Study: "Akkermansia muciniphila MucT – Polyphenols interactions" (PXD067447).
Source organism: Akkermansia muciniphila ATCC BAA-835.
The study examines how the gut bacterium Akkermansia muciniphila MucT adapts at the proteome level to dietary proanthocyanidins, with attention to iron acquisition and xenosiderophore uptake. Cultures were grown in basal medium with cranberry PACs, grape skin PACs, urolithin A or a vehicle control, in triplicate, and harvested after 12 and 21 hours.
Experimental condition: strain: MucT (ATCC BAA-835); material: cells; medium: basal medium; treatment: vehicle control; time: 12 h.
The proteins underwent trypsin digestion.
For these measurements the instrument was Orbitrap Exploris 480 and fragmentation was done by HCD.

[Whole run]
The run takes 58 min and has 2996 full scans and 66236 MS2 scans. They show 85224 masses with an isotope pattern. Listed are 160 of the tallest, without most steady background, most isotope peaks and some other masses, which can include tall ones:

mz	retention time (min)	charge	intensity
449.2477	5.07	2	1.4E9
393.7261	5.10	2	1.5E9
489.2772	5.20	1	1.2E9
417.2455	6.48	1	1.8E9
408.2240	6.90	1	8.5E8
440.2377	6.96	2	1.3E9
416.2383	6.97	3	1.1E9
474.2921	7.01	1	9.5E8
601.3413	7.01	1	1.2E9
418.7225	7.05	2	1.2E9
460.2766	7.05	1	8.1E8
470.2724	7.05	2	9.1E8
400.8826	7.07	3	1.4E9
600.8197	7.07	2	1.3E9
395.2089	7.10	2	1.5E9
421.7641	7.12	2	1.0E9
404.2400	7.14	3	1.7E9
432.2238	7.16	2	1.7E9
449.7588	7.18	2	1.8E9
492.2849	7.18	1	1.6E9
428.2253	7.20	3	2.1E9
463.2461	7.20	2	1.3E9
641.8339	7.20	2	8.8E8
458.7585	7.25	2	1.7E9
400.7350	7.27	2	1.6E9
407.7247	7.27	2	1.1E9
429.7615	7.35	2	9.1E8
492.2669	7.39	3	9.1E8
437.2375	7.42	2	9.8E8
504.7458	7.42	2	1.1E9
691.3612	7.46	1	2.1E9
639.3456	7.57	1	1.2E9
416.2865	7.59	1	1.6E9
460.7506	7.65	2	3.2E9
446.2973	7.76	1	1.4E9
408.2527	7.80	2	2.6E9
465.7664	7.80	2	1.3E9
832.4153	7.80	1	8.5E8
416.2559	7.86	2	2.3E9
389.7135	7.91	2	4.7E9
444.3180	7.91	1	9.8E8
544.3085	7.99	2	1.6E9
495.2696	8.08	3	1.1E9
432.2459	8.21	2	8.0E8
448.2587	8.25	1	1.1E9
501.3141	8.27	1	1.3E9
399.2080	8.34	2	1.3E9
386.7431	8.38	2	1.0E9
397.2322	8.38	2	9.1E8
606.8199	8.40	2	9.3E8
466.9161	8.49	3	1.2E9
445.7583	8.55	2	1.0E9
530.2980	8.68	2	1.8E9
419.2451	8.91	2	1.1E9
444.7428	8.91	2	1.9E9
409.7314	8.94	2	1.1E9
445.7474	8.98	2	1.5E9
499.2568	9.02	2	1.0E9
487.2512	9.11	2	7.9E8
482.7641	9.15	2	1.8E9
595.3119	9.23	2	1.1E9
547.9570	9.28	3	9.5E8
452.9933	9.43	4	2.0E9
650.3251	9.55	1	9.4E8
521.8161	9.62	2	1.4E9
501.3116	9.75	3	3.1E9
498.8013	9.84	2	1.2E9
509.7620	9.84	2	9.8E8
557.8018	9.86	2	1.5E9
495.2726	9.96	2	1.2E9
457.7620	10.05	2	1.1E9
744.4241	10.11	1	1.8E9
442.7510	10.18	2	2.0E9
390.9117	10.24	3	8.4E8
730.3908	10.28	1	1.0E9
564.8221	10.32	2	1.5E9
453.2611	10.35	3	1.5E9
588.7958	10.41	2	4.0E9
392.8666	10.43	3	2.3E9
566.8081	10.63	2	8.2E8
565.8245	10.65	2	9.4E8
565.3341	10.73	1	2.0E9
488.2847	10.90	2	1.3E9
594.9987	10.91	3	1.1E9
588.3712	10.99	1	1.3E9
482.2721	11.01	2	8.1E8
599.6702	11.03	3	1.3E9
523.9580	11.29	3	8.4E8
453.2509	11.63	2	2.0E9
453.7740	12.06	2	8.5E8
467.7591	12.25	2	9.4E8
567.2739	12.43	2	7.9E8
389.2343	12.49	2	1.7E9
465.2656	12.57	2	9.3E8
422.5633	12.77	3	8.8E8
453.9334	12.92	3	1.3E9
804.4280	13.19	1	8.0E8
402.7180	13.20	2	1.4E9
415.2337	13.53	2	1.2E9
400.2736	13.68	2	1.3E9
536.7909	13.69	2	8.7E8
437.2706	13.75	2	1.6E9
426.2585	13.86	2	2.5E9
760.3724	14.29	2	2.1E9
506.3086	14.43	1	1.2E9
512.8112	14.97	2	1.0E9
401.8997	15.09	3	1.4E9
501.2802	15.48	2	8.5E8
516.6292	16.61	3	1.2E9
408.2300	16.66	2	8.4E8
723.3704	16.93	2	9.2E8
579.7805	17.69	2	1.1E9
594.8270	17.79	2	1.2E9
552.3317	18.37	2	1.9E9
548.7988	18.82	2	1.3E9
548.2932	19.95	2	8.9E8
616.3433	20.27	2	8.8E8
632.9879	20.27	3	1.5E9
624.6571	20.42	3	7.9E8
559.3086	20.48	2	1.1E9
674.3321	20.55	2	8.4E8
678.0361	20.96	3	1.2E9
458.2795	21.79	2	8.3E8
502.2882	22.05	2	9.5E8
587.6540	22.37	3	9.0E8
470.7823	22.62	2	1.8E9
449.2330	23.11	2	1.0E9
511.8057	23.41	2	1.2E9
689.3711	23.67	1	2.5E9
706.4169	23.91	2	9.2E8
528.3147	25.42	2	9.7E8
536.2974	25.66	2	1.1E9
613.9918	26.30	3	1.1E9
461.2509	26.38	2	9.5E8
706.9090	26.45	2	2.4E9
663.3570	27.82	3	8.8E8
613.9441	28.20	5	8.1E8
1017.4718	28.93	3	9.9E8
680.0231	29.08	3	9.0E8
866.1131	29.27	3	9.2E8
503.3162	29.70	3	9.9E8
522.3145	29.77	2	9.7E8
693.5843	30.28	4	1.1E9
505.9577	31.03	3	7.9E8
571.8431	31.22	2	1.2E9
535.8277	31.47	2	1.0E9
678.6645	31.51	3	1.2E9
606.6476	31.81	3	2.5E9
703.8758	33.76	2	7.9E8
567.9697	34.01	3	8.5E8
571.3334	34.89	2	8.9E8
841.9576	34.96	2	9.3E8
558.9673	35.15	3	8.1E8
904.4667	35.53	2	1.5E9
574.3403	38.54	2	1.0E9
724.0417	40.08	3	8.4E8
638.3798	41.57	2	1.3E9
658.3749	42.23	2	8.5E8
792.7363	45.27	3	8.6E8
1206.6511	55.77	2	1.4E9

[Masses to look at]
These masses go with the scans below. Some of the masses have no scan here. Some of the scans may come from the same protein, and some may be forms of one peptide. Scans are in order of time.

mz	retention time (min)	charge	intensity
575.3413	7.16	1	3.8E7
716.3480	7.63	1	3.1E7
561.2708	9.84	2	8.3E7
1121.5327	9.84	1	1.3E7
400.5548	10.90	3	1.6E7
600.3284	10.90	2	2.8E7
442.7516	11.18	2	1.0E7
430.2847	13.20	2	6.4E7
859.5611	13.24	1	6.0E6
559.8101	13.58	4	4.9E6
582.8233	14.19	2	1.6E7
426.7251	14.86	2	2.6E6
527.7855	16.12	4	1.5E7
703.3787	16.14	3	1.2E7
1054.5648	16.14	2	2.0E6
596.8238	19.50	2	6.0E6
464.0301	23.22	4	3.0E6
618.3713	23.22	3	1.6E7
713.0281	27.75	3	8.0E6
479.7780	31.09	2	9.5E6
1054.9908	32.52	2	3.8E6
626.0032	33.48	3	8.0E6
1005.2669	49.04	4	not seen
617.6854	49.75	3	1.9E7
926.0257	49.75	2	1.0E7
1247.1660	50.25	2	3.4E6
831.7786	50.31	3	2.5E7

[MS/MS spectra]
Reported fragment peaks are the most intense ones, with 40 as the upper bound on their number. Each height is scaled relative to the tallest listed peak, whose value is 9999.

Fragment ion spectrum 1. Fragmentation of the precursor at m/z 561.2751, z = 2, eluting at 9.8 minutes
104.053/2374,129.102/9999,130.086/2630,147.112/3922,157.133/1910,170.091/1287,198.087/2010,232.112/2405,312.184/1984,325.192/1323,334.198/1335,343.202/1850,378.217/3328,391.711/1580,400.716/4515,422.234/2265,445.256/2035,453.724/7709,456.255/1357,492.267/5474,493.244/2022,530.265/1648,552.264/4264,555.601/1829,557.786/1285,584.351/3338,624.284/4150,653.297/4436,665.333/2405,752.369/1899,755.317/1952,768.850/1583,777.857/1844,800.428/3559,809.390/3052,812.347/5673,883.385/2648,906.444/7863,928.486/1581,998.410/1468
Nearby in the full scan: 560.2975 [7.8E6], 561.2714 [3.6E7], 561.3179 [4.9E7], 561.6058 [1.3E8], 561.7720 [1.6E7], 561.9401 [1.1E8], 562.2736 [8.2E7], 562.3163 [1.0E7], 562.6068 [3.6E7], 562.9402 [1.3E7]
Leading candidate: QSPGSGYAAAGR
Chance of being right: 90%
Other candidates: none found
Source protein: Oxaloacetate decarboxylase gamma chain (Amuc_0202, B2UM97)
Annotated peaks:
m/z 198.087: b(2)-H2O
m/z 445.256: y(5)
m/z 453.724: y(10)++
m/z 552.264: precursor-H2O++
m/z 665.333: y(7)
m/z 752.369: y(8)
m/z 809.390: y(9)
m/z 906.444: y(10)
Probable co-eluting peptide: ALRDKTDAGMMDCKK, charge 3, m/z 561.61; its peaks: y(1) 147.112, y(3) 378.217, b(4) 456.255, y(4) 493.244, b(5) 584.351, y(5) 624.284, b(7) 800.428, y(7) 812.347, y(8) 883.385, b(9) 928.486, y(9) 998.410

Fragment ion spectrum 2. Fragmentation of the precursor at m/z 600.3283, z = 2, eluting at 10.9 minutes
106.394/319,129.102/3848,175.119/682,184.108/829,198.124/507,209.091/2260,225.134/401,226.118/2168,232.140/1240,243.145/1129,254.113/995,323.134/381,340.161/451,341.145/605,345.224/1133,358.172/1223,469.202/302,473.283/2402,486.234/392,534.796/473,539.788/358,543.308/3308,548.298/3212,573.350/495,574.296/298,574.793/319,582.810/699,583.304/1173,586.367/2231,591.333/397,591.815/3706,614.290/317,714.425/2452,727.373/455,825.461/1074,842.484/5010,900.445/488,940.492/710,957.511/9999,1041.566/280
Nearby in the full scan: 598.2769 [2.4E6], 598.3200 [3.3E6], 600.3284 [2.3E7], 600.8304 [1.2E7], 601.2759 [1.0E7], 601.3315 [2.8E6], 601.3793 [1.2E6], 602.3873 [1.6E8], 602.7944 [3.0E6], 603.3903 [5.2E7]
Leading candidate: NKDQQIQLGR
Chance of being right: 99%
Other candidates: none found
Source protein: ParB-like partition protein (Amuc_0133, B2ULT3)
Annotated peaks:
m/z 175.119: y(1)
m/z 225.134: b(2)-H2O
m/z 226.118: b(2)-NH3
m/z 232.140: y(2)
m/z 243.145: b(2)
m/z 340.161: b(3)-H2O
m/z 341.145: b(3)-NH3
m/z 345.224: y(3)
m/z 358.172: b(3)
m/z 469.202: b(4)-NH3
m/z 473.283: y(4)
m/z 486.234: b(4)
m/z 534.796: y(9)-NH3++
m/z 543.308: y(9)++
m/z 586.367: y(5)
m/z 591.815: precursor-NH3++
m/z 614.290: b(5)
m/z 714.425: y(6)
m/z 727.373: b(6)
m/z 825.461: y(7)-NH3
m/z 842.484: y(7)
m/z 940.492: y(8)-NH3
m/z 957.511: y(8)

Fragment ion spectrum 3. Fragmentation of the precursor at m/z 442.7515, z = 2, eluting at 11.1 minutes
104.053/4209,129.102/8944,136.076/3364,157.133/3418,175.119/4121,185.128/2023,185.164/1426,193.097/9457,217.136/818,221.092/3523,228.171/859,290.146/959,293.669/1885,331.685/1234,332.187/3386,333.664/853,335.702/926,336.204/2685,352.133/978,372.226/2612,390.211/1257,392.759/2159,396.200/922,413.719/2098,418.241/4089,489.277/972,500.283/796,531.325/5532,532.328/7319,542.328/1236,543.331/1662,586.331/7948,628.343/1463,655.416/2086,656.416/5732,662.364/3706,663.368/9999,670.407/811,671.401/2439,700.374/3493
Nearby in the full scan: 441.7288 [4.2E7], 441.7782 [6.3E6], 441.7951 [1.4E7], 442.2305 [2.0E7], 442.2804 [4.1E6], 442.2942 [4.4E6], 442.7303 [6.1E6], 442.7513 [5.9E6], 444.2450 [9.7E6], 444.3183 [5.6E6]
Leading candidate: ALNPVSQR
Chance of being right: 99%
Other candidates: none found
Source protein: Aminopeptidase (Amuc_1280, B2URM0)
Annotated peaks:
m/z 157.133: a(2)
m/z 175.119: y(1)
m/z 185.128: b(2)
m/z 293.669: y(5)++
m/z 390.211: y(3)
m/z 489.277: y(4)
m/z 586.331: y(5)
m/z 700.374: y(6)

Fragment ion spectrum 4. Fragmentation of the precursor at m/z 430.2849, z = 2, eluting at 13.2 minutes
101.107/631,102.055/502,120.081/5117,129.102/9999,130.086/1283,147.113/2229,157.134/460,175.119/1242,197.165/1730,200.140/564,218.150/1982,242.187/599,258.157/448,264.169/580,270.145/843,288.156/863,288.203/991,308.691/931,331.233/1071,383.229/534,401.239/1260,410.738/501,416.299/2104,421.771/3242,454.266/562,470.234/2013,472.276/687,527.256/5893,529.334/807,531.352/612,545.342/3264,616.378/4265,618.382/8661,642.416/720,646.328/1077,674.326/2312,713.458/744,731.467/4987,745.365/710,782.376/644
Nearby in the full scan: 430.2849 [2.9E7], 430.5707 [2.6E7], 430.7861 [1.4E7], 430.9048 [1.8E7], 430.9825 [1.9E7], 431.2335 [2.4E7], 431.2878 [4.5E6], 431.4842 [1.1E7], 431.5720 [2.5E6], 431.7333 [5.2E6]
Leading candidate: KISSILAK
Chance of being right: 99%
Other candidates: none found
Source protein: ParB-like partition protein (Amuc_0133, B2ULT3)
Annotated peaks:
m/z 101.107: a(1)
m/z 129.102: y(1)-H2O
m/z 130.086: y(1)-NH3
m/z 147.113: y(1)
m/z 200.140: y(2)-H2O
m/z 218.150: y(2)
m/z 242.187: b(2)
m/z 270.145: int ISS-H2O
m/z 288.156: int ISS
m/z 331.233: y(3)
m/z 401.239: int ISSI
m/z 421.771: precursor-NH3++
m/z 529.334: b(5)
m/z 531.352: y(5)
m/z 618.382: y(6)
m/z 642.416: b(6)
m/z 713.458: b(7)
m/z 731.467: y(7)

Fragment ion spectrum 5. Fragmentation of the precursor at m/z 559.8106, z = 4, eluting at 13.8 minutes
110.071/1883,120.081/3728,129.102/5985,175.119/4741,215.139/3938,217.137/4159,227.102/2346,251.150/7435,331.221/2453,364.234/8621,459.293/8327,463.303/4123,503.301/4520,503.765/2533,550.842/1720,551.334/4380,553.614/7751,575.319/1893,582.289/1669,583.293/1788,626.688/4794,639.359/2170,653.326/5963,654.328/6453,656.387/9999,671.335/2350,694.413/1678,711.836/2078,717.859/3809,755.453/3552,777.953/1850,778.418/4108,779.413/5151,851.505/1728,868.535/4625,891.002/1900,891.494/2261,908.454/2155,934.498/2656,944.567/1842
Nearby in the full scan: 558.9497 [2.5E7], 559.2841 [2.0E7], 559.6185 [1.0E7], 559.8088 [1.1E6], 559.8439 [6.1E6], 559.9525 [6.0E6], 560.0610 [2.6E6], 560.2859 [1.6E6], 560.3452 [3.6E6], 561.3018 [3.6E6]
Leading candidate: MLNPPEPAPVKKPSSPQYKK
Chance of being right: 60%
Other candidates: none found
Source protein: ParB-like partition protein (Amuc_0133, B2ULT3), if the peptide is right
Annotated peaks:
m/z 129.102: y(1)-H2O
m/z 217.137: a(2)
m/z 626.688: y(17)+++
m/z 777.953: y(14)++
m/z 778.418: b(15)-H2O++
m/z 891.002: y(16)++
m/z 934.498: y(8)

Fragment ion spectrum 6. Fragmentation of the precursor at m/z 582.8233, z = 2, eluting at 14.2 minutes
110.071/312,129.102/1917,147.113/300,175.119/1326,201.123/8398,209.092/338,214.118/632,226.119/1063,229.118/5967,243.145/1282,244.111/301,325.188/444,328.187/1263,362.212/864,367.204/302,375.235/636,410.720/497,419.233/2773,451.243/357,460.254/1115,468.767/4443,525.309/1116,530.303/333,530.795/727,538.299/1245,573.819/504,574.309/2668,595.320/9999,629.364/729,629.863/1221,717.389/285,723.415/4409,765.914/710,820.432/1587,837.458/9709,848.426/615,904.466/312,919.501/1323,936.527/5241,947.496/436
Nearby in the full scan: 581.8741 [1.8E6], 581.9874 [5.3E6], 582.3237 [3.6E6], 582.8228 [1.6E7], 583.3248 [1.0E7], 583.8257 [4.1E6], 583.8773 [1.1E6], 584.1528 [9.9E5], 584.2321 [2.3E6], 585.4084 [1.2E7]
Leading candidate: DIVNKGYTVR
Chance of being right: 99%
Other candidates: none found
Source protein: ParB-like partition protein (Amuc_0133, B2ULT3)
Annotated peaks:
m/z 175.119: y(1)
m/z 201.123: a(2)
m/z 214.118: int VN
m/z 229.118: b(2)
m/z 243.145: int NK
m/z 328.187: b(3)
m/z 362.212: y(6)++
m/z 375.235: y(3)
m/z 410.720: y(7)-NH3++
m/z 419.233: y(7)++
m/z 460.254: y(8)-NH3++
m/z 468.767: y(8)++
m/z 525.309: y(9)++
m/z 538.299: y(4)
m/z 573.819: precursor-H2O++
m/z 574.309: precursor-NH3++
m/z 595.320: y(5)
m/z 723.415: y(6)
m/z 820.432: y(7)-NH3
m/z 837.458: y(7)
m/z 919.501: y(8)-NH3
m/z 936.527: y(8)

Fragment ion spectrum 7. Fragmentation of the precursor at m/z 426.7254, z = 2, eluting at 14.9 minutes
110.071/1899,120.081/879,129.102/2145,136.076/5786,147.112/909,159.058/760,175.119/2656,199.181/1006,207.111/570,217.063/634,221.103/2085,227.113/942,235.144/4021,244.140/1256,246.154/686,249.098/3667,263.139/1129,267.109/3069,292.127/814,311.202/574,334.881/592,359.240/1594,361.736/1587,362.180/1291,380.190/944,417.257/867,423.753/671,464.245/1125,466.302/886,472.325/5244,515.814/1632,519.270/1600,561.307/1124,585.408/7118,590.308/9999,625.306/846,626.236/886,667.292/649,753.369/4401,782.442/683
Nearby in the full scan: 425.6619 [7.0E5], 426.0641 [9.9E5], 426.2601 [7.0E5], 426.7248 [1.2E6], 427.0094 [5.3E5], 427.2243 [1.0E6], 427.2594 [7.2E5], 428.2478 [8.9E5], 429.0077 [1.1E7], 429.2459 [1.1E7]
Leading candidate: VYANVMR
Chance of being right: 99%
Other candidates: none found
Source protein: Peptide deformylase (def, B2UMC6)
Annotated peaks:
m/z 136.076: Y immonium
m/z 175.119: y(1)
m/z 235.144: a(2)
m/z 263.139: b(2)
m/z 519.270: y(4)
m/z 590.308: y(5)
m/z 753.369: y(6)
Probable co-eluting peptide: EHILLAR, charge 2, m/z 426.26; its peaks: y(2) 246.154, b(2) 267.109, y(3) 359.240, b(3) 380.190, y(4) 472.325, y(5) 585.408

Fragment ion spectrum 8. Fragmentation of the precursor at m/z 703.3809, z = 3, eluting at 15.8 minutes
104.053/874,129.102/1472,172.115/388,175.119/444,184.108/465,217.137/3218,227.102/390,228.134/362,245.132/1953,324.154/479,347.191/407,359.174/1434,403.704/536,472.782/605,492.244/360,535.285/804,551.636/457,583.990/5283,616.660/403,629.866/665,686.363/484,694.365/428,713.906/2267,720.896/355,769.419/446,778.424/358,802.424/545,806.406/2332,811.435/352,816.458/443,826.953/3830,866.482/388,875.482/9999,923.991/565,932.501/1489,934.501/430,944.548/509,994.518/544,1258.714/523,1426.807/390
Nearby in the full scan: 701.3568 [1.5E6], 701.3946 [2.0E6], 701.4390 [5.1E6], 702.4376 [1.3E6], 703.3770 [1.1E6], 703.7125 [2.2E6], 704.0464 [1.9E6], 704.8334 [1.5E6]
Leading candidate: MLNPPEPAPVKKPSSPQYK
Chance of being right: 99%
Other candidates: none found
Source protein: ParB-like partition protein (Amuc_0133, B2ULT3)
Annotated peaks:
m/z 104.053: M immonium
m/z 129.102: y(1)-H2O
m/z 217.137: a(2)
m/z 227.102: int PE
m/z 228.134: int LN
m/z 245.132: b(2)
m/z 324.154: int PPE
m/z 359.174: b(3)
m/z 403.704: y(7)++
m/z 492.244: int PPEPA
m/z 535.285: y(4)
m/z 583.990: y(16)+++
m/z 629.866: y(11)++
m/z 713.906: y(13)++
m/z 769.419: y(14)-H2O++
m/z 778.424: y(14)++
m/z 806.406: y(7)
m/z 826.953: y(15)++
m/z 866.482: y(16)-H2O++
m/z 875.482: y(16)++
m/z 923.991: y(17)-NH3++
m/z 932.501: y(17)++
m/z 934.501: y(8)
m/z 1258.714: y(11)
m/z 1426.807: y(13)

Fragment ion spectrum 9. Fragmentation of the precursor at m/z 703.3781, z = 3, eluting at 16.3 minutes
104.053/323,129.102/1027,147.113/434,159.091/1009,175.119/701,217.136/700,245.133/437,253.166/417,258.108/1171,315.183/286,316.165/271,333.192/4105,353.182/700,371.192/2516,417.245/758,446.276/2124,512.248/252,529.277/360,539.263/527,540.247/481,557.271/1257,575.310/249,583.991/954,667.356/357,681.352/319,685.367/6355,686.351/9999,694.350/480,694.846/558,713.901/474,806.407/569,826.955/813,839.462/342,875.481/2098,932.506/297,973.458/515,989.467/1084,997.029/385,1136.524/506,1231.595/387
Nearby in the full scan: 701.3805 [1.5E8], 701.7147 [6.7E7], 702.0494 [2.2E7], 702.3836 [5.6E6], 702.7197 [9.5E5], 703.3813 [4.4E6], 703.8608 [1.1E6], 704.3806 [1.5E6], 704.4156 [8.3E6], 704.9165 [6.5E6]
Same precursor as scan 8. Recurring here: that scan's b(2), y(7), y(13)++, y(15)++, y(16)++, y(16)+++ and y(17)++.
Leading candidate: MLNPPEPAPVKKPSSPQYK
Chance of being right: 90%
Other candidates: none found
Source protein: ParB-like partition protein (Amuc_0133, B2ULT3)
Annotated peaks:
m/z 104.053: M immonium
m/z 129.102: y(1)-H2O
m/z 147.113: y(1)
m/z 217.136: a(2)
m/z 245.133: b(2)
m/z 583.991: y(16)+++
m/z 713.901: y(13)++
m/z 806.407: y(7)
m/z 826.955: y(15)++
m/z 875.481: y(16)++
m/z 932.506: y(17)++
Probable co-eluting peptide: LRYPENTDIER, charge 2, m/z 703.36; its peaks: y(1) 175.119, y(3) 417.245, y(8) 973.458, b(8) 989.467, y(9) 1136.524, b(10) 1231.595

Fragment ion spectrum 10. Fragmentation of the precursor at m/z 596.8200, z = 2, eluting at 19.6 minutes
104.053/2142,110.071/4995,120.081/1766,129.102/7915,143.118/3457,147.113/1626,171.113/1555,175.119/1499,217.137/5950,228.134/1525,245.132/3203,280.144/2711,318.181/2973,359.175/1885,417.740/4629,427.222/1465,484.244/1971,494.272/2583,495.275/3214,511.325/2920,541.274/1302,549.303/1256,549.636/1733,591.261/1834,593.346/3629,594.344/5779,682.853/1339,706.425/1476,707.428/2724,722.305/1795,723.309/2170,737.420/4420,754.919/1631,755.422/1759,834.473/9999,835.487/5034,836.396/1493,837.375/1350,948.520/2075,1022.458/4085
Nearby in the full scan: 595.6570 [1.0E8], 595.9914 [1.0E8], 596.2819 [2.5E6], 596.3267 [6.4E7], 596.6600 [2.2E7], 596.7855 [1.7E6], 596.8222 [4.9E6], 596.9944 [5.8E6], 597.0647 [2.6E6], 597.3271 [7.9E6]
Against scan 9, this peptide measures about 915.49 Da lighter. Recurring here: scan 9's b(2) and y(1). Moved by the same mass, divided by the ion's charge: that scan's y(16)++ to 417.740 (y(8)++ here).
Leading candidate: MLNPPEPAPVK
Chance of being right: 90%
Other candidates: none found
Source protein: ParB-like partition protein (Amuc_0133, B2ULT3)
Annotated peaks:
m/z 104.053: M immonium
m/z 129.102: y(1)-H2O
m/z 147.113: y(1)
m/z 217.137: a(2)
m/z 245.132: b(2)
m/z 359.175: b(3)
m/z 417.740: y(8)++
m/z 511.325: y(5)
m/z 737.420: y(7)
m/z 834.473: y(8)
m/z 948.520: y(9)

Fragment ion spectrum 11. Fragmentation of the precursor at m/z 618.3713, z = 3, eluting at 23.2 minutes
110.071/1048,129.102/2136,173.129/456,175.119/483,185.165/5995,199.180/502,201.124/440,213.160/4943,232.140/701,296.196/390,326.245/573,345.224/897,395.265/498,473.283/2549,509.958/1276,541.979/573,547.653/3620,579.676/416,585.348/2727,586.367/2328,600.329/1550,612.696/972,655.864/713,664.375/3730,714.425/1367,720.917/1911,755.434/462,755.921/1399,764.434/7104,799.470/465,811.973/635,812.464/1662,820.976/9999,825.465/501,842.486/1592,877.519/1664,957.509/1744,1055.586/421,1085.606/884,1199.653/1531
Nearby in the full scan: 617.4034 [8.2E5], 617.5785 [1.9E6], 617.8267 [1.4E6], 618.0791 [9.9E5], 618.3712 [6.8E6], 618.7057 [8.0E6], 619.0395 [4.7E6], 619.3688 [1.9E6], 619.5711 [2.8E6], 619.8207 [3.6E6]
Against scan 2, the neutral mass is about 653.45 Da heavier. Recurring here: scan 2's y(1), y(2), y(3), y(4), y(5), y(6), y(7) and y(8).
Leading candidate: VLLSLKNKDQQIQLGR
Chance of being right: 99%
Other candidates: none found
Source protein: ParB-like partition protein (Amuc_0133, B2ULT3)
Annotated peaks:
m/z 173.129: int LS-CO
m/z 175.119: y(1)
m/z 185.165: a(2)
m/z 201.124: int LS
m/z 213.160: b(2)
m/z 232.140: y(2)
m/z 326.245: b(3)
m/z 345.224: y(3)
m/z 395.265: b(4)-H2O
m/z 473.283: y(4)
m/z 509.958: y(13)+++
m/z 547.653: y(14)+++
m/z 585.348: y(15)+++
m/z 586.367: y(5)
m/z 600.329: y(10)++
m/z 612.696: precursor-NH3+++
m/z 655.864: y(11)-NH3++
m/z 664.375: y(11)++
m/z 714.425: y(6)
m/z 720.917: y(12)++
m/z 755.434: y(13)-H2O++
m/z 755.921: y(13)-NH3++
m/z 764.434: y(13)++
m/z 811.973: y(14)-H2O++
m/z 812.464: y(14)-NH3++
m/z 820.976: y(14)++
m/z 825.465: y(7)-NH3
m/z 842.486: y(7)
m/z 877.519: y(15)++
m/z 957.509: y(8)
m/z 1085.606: y(9)
m/z 1199.653: y(10)

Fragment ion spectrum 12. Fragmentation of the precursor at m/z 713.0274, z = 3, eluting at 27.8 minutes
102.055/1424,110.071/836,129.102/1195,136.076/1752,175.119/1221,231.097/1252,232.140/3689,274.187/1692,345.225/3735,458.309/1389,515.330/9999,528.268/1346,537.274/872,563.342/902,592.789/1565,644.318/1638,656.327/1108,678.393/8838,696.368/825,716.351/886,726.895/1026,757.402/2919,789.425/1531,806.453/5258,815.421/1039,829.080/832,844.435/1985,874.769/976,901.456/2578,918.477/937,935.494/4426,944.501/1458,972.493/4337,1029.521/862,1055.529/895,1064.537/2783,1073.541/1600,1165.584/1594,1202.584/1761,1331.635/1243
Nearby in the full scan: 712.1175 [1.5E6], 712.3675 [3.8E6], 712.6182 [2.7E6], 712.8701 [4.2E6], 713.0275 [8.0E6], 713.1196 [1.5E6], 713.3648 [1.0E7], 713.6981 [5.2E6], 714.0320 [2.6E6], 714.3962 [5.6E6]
Leading candidate: LNREMLSGATEEQYGIIGR
Chance of being right: 99%
Other candidates: none found
Source protein: Aminopeptidase (Amuc_1280, B2URM0)
Annotated peaks:
m/z 102.055: E immonium
m/z 136.076: Y immonium
m/z 175.119: y(1)
m/z 231.097: int TE
m/z 232.140: y(2)
m/z 345.225: y(3)
m/z 458.309: y(4)
m/z 515.330: y(5)
m/z 528.268: b(10)-H2O++
m/z 537.274: b(10)++
m/z 592.789: b(11)-H2O++
m/z 644.318: b(5)
m/z 678.393: y(6)
m/z 757.402: b(6)
m/z 789.425: y(7)-NH3
m/z 806.453: y(7)
m/z 844.435: b(7)
m/z 901.456: b(8)
m/z 935.494: y(8)
m/z 944.501: a(9)
m/z 972.493: b(9)
m/z 1055.529: b(10)-H2O
m/z 1064.537: y(9)
m/z 1073.541: b(10)
m/z 1165.584: y(10)
m/z 1202.584: b(11)
m/z 1331.635: b(12)

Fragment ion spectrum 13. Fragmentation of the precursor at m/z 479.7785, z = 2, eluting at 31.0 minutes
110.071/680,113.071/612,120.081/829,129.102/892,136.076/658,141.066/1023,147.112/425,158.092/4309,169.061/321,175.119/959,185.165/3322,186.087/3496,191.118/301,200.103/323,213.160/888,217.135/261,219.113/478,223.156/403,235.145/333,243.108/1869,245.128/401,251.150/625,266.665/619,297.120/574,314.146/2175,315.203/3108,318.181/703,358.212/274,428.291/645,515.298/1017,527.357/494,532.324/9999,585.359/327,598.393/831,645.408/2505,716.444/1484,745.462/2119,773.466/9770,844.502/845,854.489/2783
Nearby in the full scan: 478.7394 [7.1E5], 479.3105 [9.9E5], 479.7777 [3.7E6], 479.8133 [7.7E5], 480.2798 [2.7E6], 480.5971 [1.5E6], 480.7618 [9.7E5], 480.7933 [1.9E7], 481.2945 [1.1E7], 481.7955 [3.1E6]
Leading candidate: NAGAIPFLR
Chance of being right: 99%
Other candidates: none found
Source protein: Aminopeptidase (Amuc_1280, B2URM0)
Annotated peaks:
m/z 120.081: F immonium
m/z 158.092: a(2)
m/z 169.061: b(2)-NH3
m/z 175.119: y(1)
m/z 186.087: b(2)
m/z 200.103: int AGA
m/z 217.135: int PF-CO
m/z 243.108: b(3)
m/z 245.128: int PF
m/z 266.665: y(4)++
m/z 297.120: b(4)-NH3
m/z 314.146: b(4)
m/z 358.212: int IPF
m/z 515.298: y(4)-NH3
m/z 532.324: y(4)
m/z 645.408: y(5)
m/z 716.444: y(6)
m/z 773.466: y(7)
m/z 844.502: y(8)
Probable co-eluting peptide: VIFAVLPAK, charge 2, m/z 479.31; its peaks: y(1) 147.112, b(2) 213.160, y(3) 315.203, y(5) 527.357, y(6) 598.393, y(7) 745.462

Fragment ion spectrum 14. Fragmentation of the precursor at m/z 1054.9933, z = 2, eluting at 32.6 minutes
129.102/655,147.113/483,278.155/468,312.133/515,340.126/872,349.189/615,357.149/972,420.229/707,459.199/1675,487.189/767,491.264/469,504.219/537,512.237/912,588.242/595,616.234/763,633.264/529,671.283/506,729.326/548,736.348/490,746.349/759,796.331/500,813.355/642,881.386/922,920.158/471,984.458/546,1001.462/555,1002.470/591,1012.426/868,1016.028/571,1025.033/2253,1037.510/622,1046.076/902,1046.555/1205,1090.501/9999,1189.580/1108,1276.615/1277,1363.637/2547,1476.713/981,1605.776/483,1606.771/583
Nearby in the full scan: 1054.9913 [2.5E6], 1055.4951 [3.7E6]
Leading candidate: GGGNAFELSSVPQENMAAAMK
Chance of being right: 99%
Other candidates: none found
Source protein: Aminopeptidase (Amuc_1280, B2URM0)
Annotated peaks:
m/z 129.102: y(1)-H2O
m/z 147.113: y(1)
m/z 278.155: y(2)
m/z 340.126: b(5)-NH3
m/z 349.189: y(3)
m/z 357.149: b(5)
m/z 420.229: y(4)
m/z 487.189: b(6)-NH3
m/z 491.264: y(5)
m/z 504.219: b(6)
m/z 616.234: b(7)-NH3
m/z 633.264: b(7)
m/z 671.283: int PQENMA
m/z 729.326: b(8)-NH3
m/z 736.348: y(7)
m/z 746.349: b(8)
m/z 1001.462: b(11)-H2O
m/z 1002.470: b(11)-NH3
m/z 1090.501: y(10)
m/z 1189.580: y(11)
m/z 1276.615: y(12)
m/z 1363.637: y(13)
m/z 1476.713: y(14)
m/z 1605.776: y(15)
m/z 1606.771: y(15) isotope

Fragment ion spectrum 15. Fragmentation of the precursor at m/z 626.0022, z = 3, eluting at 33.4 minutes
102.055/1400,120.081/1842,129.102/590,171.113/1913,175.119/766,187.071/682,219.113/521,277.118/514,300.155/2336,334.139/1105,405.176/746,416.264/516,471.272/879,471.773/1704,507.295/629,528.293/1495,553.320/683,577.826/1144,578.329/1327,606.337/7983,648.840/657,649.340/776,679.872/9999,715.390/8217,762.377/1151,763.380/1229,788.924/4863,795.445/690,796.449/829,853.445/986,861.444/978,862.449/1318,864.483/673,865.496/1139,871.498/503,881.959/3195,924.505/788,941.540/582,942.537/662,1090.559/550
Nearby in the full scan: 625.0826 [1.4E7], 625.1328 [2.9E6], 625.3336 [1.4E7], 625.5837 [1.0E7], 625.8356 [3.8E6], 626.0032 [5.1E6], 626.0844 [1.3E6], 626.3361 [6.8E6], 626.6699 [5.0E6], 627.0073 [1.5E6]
Leading candidate: LGEFAFGVNPAITRPMR
Chance of being right: 99%
Other candidates: none found
Source protein: Aminopeptidase (Amuc_1280, B2URM0)
Annotated peaks:
m/z 102.055: E immonium
m/z 120.081: F immonium
m/z 171.113: b(2)
m/z 175.119: y(1)
m/z 187.071: int GE
m/z 219.113: int FA
m/z 277.118: int EF
m/z 300.155: b(3)
m/z 334.139: int GEF
m/z 405.176: int GEFA
m/z 471.272: y(8)++
m/z 528.293: y(9)++
m/z 577.826: y(10)++
m/z 578.329: y(10)++ isotope
m/z 606.337: y(11)++
m/z 679.872: y(12)++
m/z 715.390: y(13)++
m/z 788.924: y(14)++
m/z 853.445: y(15)++
m/z 881.959: y(16)++
m/z 924.505: y(8)-NH3
m/z 941.540: y(8)
m/z 942.537: y(8) isotope

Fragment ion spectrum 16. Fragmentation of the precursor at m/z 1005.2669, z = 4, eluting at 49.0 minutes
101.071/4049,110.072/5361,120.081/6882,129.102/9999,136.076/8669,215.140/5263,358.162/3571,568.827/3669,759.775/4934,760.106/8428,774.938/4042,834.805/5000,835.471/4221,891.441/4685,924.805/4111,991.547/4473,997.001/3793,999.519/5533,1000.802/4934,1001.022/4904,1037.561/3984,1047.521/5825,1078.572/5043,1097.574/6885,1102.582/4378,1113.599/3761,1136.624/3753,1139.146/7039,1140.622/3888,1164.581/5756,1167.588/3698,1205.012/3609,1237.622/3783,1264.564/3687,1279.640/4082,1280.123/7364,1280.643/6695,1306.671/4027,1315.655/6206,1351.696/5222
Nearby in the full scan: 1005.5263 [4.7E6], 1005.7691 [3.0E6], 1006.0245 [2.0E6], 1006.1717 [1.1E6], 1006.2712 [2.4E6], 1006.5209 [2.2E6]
Leading candidate: no confident match

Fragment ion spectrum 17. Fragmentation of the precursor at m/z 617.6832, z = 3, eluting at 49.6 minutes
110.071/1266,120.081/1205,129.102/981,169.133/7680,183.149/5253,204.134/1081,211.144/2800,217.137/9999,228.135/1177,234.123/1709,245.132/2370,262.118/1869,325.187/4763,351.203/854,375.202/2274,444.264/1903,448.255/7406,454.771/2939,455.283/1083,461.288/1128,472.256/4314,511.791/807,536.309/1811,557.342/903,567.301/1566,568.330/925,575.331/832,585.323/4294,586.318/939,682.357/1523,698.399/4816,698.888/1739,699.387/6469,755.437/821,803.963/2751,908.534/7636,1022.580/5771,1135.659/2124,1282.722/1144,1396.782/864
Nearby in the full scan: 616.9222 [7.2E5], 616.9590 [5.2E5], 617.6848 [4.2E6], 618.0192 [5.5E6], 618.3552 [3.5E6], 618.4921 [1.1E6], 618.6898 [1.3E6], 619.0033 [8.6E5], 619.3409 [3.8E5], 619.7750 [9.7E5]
Leading candidate: IMPLNFINPILHPFGK
Chance of being right: 50%
Other candidates: LMPLNFINPILHPFGK [50%]
These differ only by I and L, which have the same mass.
Source protein: Peptide deformylase (def, B2UMC6)
Annotated peaks (first sequence):
m/z 110.071: H immonium
m/z 120.081: F immonium
m/z 129.102: y(1)-H2O
m/z 183.149: int PL-CO
m/z 204.134: y(2)
m/z 211.144: int PL
m/z 217.137: a(2)
m/z 228.135: int LN
m/z 234.123: int NF-CO
m/z 245.132: b(2)
m/z 262.118: int NF
m/z 325.187: int PLN
m/z 351.203: y(3)
m/z 375.202: int LNF
m/z 448.255: y(4)
m/z 454.771: y(8)++
m/z 461.288: int PILH
m/z 472.256: int PLNF
m/z 511.791: y(9)++
m/z 536.309: y(14)+++
m/z 568.330: y(10)++
m/z 585.323: y(5)
m/z 698.399: y(6)
m/z 698.888: y(12)++
m/z 699.387: int PLNFIN
m/z 755.437: y(13)++
m/z 803.963: y(14)++
m/z 908.534: y(8)
m/z 1022.580: y(9)
m/z 1135.659: y(10)
m/z 1282.722: y(11)
m/z 1396.782: y(12)

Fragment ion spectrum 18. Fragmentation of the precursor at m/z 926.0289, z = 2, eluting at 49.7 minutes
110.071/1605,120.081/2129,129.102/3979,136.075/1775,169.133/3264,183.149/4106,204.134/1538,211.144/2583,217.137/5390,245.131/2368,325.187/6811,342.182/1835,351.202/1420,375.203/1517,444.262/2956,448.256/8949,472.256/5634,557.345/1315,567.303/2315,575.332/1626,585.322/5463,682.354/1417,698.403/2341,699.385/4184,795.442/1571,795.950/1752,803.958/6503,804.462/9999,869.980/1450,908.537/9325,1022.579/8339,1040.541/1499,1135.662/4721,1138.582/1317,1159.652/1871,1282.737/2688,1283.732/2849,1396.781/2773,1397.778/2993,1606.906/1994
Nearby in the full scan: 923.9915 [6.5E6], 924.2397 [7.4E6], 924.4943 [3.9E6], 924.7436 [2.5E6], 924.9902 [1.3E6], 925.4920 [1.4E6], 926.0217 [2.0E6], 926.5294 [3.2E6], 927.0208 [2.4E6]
Leading candidate: IMPLNFINPILHPFGK
Chance of being right: 45%
Other candidates: LMPLNFINPILHPFGK [45%]
These differ only by I and L, which have the same mass.
Source protein: Peptide deformylase (def, B2UMC6)
Annotated peaks (first sequence):
m/z 110.071: H immonium
m/z 120.081: F immonium
m/z 129.102: y(1)-H2O
m/z 183.149: int PL-CO
m/z 204.134: y(2)
m/z 211.144: int PL
m/z 217.137: a(2)
m/z 245.131: b(2)
m/z 325.187: int PLN
m/z 342.182: b(3)
m/z 351.202: y(3)
m/z 375.203: int LNF
m/z 448.256: y(4)
m/z 472.256: int PLNF
m/z 585.322: y(5)
m/z 698.403: y(6)
m/z 699.385: int PLNFIN
m/z 795.442: y(14)-NH3++
m/z 795.950: y(14)-NH3++ isotope
m/z 803.958: y(14)++
m/z 804.462: y(14)++ isotope
m/z 908.537: y(8)
m/z 1022.579: y(9)
m/z 1135.662: y(10)
m/z 1282.737: y(11)
m/z 1283.732: y(11) isotope
m/z 1396.781: y(12)
m/z 1397.778: y(12) isotope
m/z 1606.906: y(14)

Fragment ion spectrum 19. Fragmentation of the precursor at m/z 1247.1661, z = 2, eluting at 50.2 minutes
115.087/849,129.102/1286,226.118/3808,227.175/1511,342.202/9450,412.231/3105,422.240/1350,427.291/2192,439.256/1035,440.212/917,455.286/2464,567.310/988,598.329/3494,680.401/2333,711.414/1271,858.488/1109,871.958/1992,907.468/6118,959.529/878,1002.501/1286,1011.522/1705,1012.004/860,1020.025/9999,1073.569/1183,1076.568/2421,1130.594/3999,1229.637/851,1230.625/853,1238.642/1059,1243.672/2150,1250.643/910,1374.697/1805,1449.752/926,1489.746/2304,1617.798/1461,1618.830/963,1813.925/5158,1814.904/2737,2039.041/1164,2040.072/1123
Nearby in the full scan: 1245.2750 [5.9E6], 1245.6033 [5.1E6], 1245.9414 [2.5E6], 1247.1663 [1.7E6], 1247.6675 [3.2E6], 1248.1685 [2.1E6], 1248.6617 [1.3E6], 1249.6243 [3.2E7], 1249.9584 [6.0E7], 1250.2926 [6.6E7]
Leading candidate: LLDLPQPVQDMLGNTFISVGHAK
Chance of being right: 99%
Other candidates: none found
Source protein: ParB-like partition protein (Amuc_0133, B2ULT3)
Annotated peaks:
m/z 129.102: y(1)-H2O
m/z 226.118: int PQ
m/z 227.175: b(2)
m/z 342.202: b(3)
m/z 412.231: y(4)
m/z 422.240: int PQPV
m/z 427.291: a(4)
m/z 439.256: int LDLP
m/z 440.212: int PVQD
m/z 455.286: b(4)
m/z 598.329: y(6)
m/z 680.401: b(6)
m/z 711.414: y(7)
m/z 858.488: y(8)
m/z 907.468: y(17)++
m/z 959.529: y(9)
m/z 1011.522: y(19)-NH3++
m/z 1020.025: y(19)++
m/z 1073.569: y(10)
m/z 1076.568: y(20)++
m/z 1130.594: y(11)
m/z 1238.642: precursor-NH3++
m/z 1243.672: y(12)
m/z 1250.643: b(11)
m/z 1489.746: y(14)
m/z 1617.798: y(15)
m/z 1618.830: b(15)-NH3
m/z 1813.925: y(17)
m/z 2039.041: y(19)

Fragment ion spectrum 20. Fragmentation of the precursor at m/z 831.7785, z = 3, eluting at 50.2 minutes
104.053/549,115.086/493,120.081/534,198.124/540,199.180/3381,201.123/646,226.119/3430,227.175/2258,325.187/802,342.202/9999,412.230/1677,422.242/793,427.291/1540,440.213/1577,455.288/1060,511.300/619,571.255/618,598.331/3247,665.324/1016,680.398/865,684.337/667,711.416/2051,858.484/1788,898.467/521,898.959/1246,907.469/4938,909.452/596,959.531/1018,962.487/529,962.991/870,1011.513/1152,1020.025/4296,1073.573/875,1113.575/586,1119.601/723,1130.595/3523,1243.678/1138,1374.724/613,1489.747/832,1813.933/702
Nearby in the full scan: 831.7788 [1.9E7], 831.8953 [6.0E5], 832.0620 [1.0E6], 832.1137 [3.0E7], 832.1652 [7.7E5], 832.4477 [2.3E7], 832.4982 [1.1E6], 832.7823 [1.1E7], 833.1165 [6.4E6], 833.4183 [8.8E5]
Same neutral mass as scan 19, at another charge and at about the same time. Shared peaks include that scan's y(9), y(10), y(11), y(12), y(14), y(17), y(17)++ and y(19)++.
Leading candidate: LLDLPQPVQDMLGNTFISVGHAK
Chance of being right: 99%
Other candidates: none found
Source protein: ParB-like partition protein (Amuc_0133, B2ULT3)
Annotated peaks:
m/z 104.053: M immonium
m/z 120.081: F immonium
m/z 198.124: int PQ-CO
m/z 199.180: a(2)
m/z 201.123: y(2)-NH3
m/z 226.119: int PQ
m/z 227.175: b(2)
m/z 325.187: int QPV
m/z 342.202: b(3)
m/z 412.230: y(4)
m/z 422.242: int PQPV
m/z 427.291: a(4)
m/z 440.213: int PVQD
m/z 455.288: b(4)
m/z 511.300: y(5)
m/z 571.255: int PVQDM
m/z 598.331: y(6)
m/z 665.324: int PQPVQD
m/z 680.398: b(6)
m/z 684.337: int PVQDML
m/z 711.416: y(7)
m/z 858.484: y(8)
m/z 898.467: y(17)-H2O++
m/z 898.959: y(17)-NH3++
m/z 907.469: y(17)++
m/z 959.531: y(9)
m/z 962.487: y(18)-H2O++
m/z 962.991: y(18)-NH3++
m/z 1011.513: y(19)-NH3++
m/z 1020.025: y(19)++
m/z 1073.573: y(10)
m/z 1113.575: y(11)-NH3
m/z 1119.601: b(10)
m/z 1130.595: y(11)
m/z 1243.678: y(12)
m/z 1374.724: y(13)
m/z 1489.747: y(14)
m/z 1813.933: y(17)

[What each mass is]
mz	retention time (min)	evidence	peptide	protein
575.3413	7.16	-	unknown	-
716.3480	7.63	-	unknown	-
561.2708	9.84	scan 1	QSPGSGYAAAGR	Oxaloacetate decarboxylase gamma chain (B2UM97)
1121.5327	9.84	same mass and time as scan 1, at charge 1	QSPGSGYAAAGR	Oxaloacetate decarboxylase gamma chain (B2UM97)
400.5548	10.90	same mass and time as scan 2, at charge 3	NKDQQIQLGR	ParB-like partition protein (B2ULT3)
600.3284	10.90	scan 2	NKDQQIQLGR	ParB-like partition protein (B2ULT3)
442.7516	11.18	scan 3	ALNPVSQR	Aminopeptidase (B2URM0)
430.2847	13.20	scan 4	KISSILAK	ParB-like partition protein (B2ULT3)
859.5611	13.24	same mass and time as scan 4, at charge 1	KISSILAK	ParB-like partition protein (B2ULT3)
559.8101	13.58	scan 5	MLNPPEPAPVKKPSSPQYKK (uncertain)	ParB-like partition protein (B2ULT3), if the peptide is right
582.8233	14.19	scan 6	DIVNKGYTVR	ParB-like partition protein (B2ULT3)
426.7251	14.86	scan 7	VYANVMR	def
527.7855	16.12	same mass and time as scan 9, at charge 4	MLNPPEPAPVKKPSSPQYK	ParB-like partition protein (B2ULT3)
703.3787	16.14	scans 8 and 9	MLNPPEPAPVKKPSSPQYK	ParB-like partition protein (B2ULT3)
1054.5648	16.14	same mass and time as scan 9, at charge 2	MLNPPEPAPVKKPSSPQYK	ParB-like partition protein (B2ULT3)
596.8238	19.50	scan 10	MLNPPEPAPVK	ParB-like partition protein (B2ULT3)
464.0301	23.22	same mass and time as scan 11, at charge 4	VLLSLKNKDQQIQLGR	ParB-like partition protein (B2ULT3)
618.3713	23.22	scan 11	VLLSLKNKDQQIQLGR	ParB-like partition protein (B2ULT3)
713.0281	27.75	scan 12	LNREMLSGATEEQYGIIGR	Aminopeptidase (B2URM0)
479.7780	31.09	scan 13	NAGAIPFLR	Aminopeptidase (B2URM0)
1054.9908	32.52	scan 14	GGGNAFELSSVPQENMAAAMK	Aminopeptidase (B2URM0)
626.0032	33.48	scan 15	LGEFAFGVNPAITRPMR	Aminopeptidase (B2URM0)
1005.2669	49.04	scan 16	unknown	-
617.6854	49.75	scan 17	IMPLNFINPILHPFGK (I or L uncertain)	def
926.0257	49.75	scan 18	IMPLNFINPILHPFGK (I or L uncertain)	def
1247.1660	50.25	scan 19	LLDLPQPVQDMLGNTFISVGHAK	ParB-like partition protein (B2ULT3)
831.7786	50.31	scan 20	LLDLPQPVQDMLGNTFISVGHAK	ParB-like partition protein (B2ULT3)

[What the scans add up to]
- Scans 2, 4, 6, 8, 9, 10, 11, 19 and 20: 7 peptides of ParB-like partition protein (Amuc_0133, B2ULT3). These scans cover residues 168-216 and 225-251 of its 294 residues. Scan 5 may belong here too.
- Scans 3, 12, 13, 14 and 15: 5 peptides of Aminopeptidase (Amuc_1280, B2URM0). These scans cover residues 47-55, 61-79, 96-124 and 279-295 of its 369 residues.
- Scans 7, 17 and 18: 2 peptides of Peptide deformylase (def, B2UMC6). These scans cover residues 95-110 and 124-130 of its 226 residues.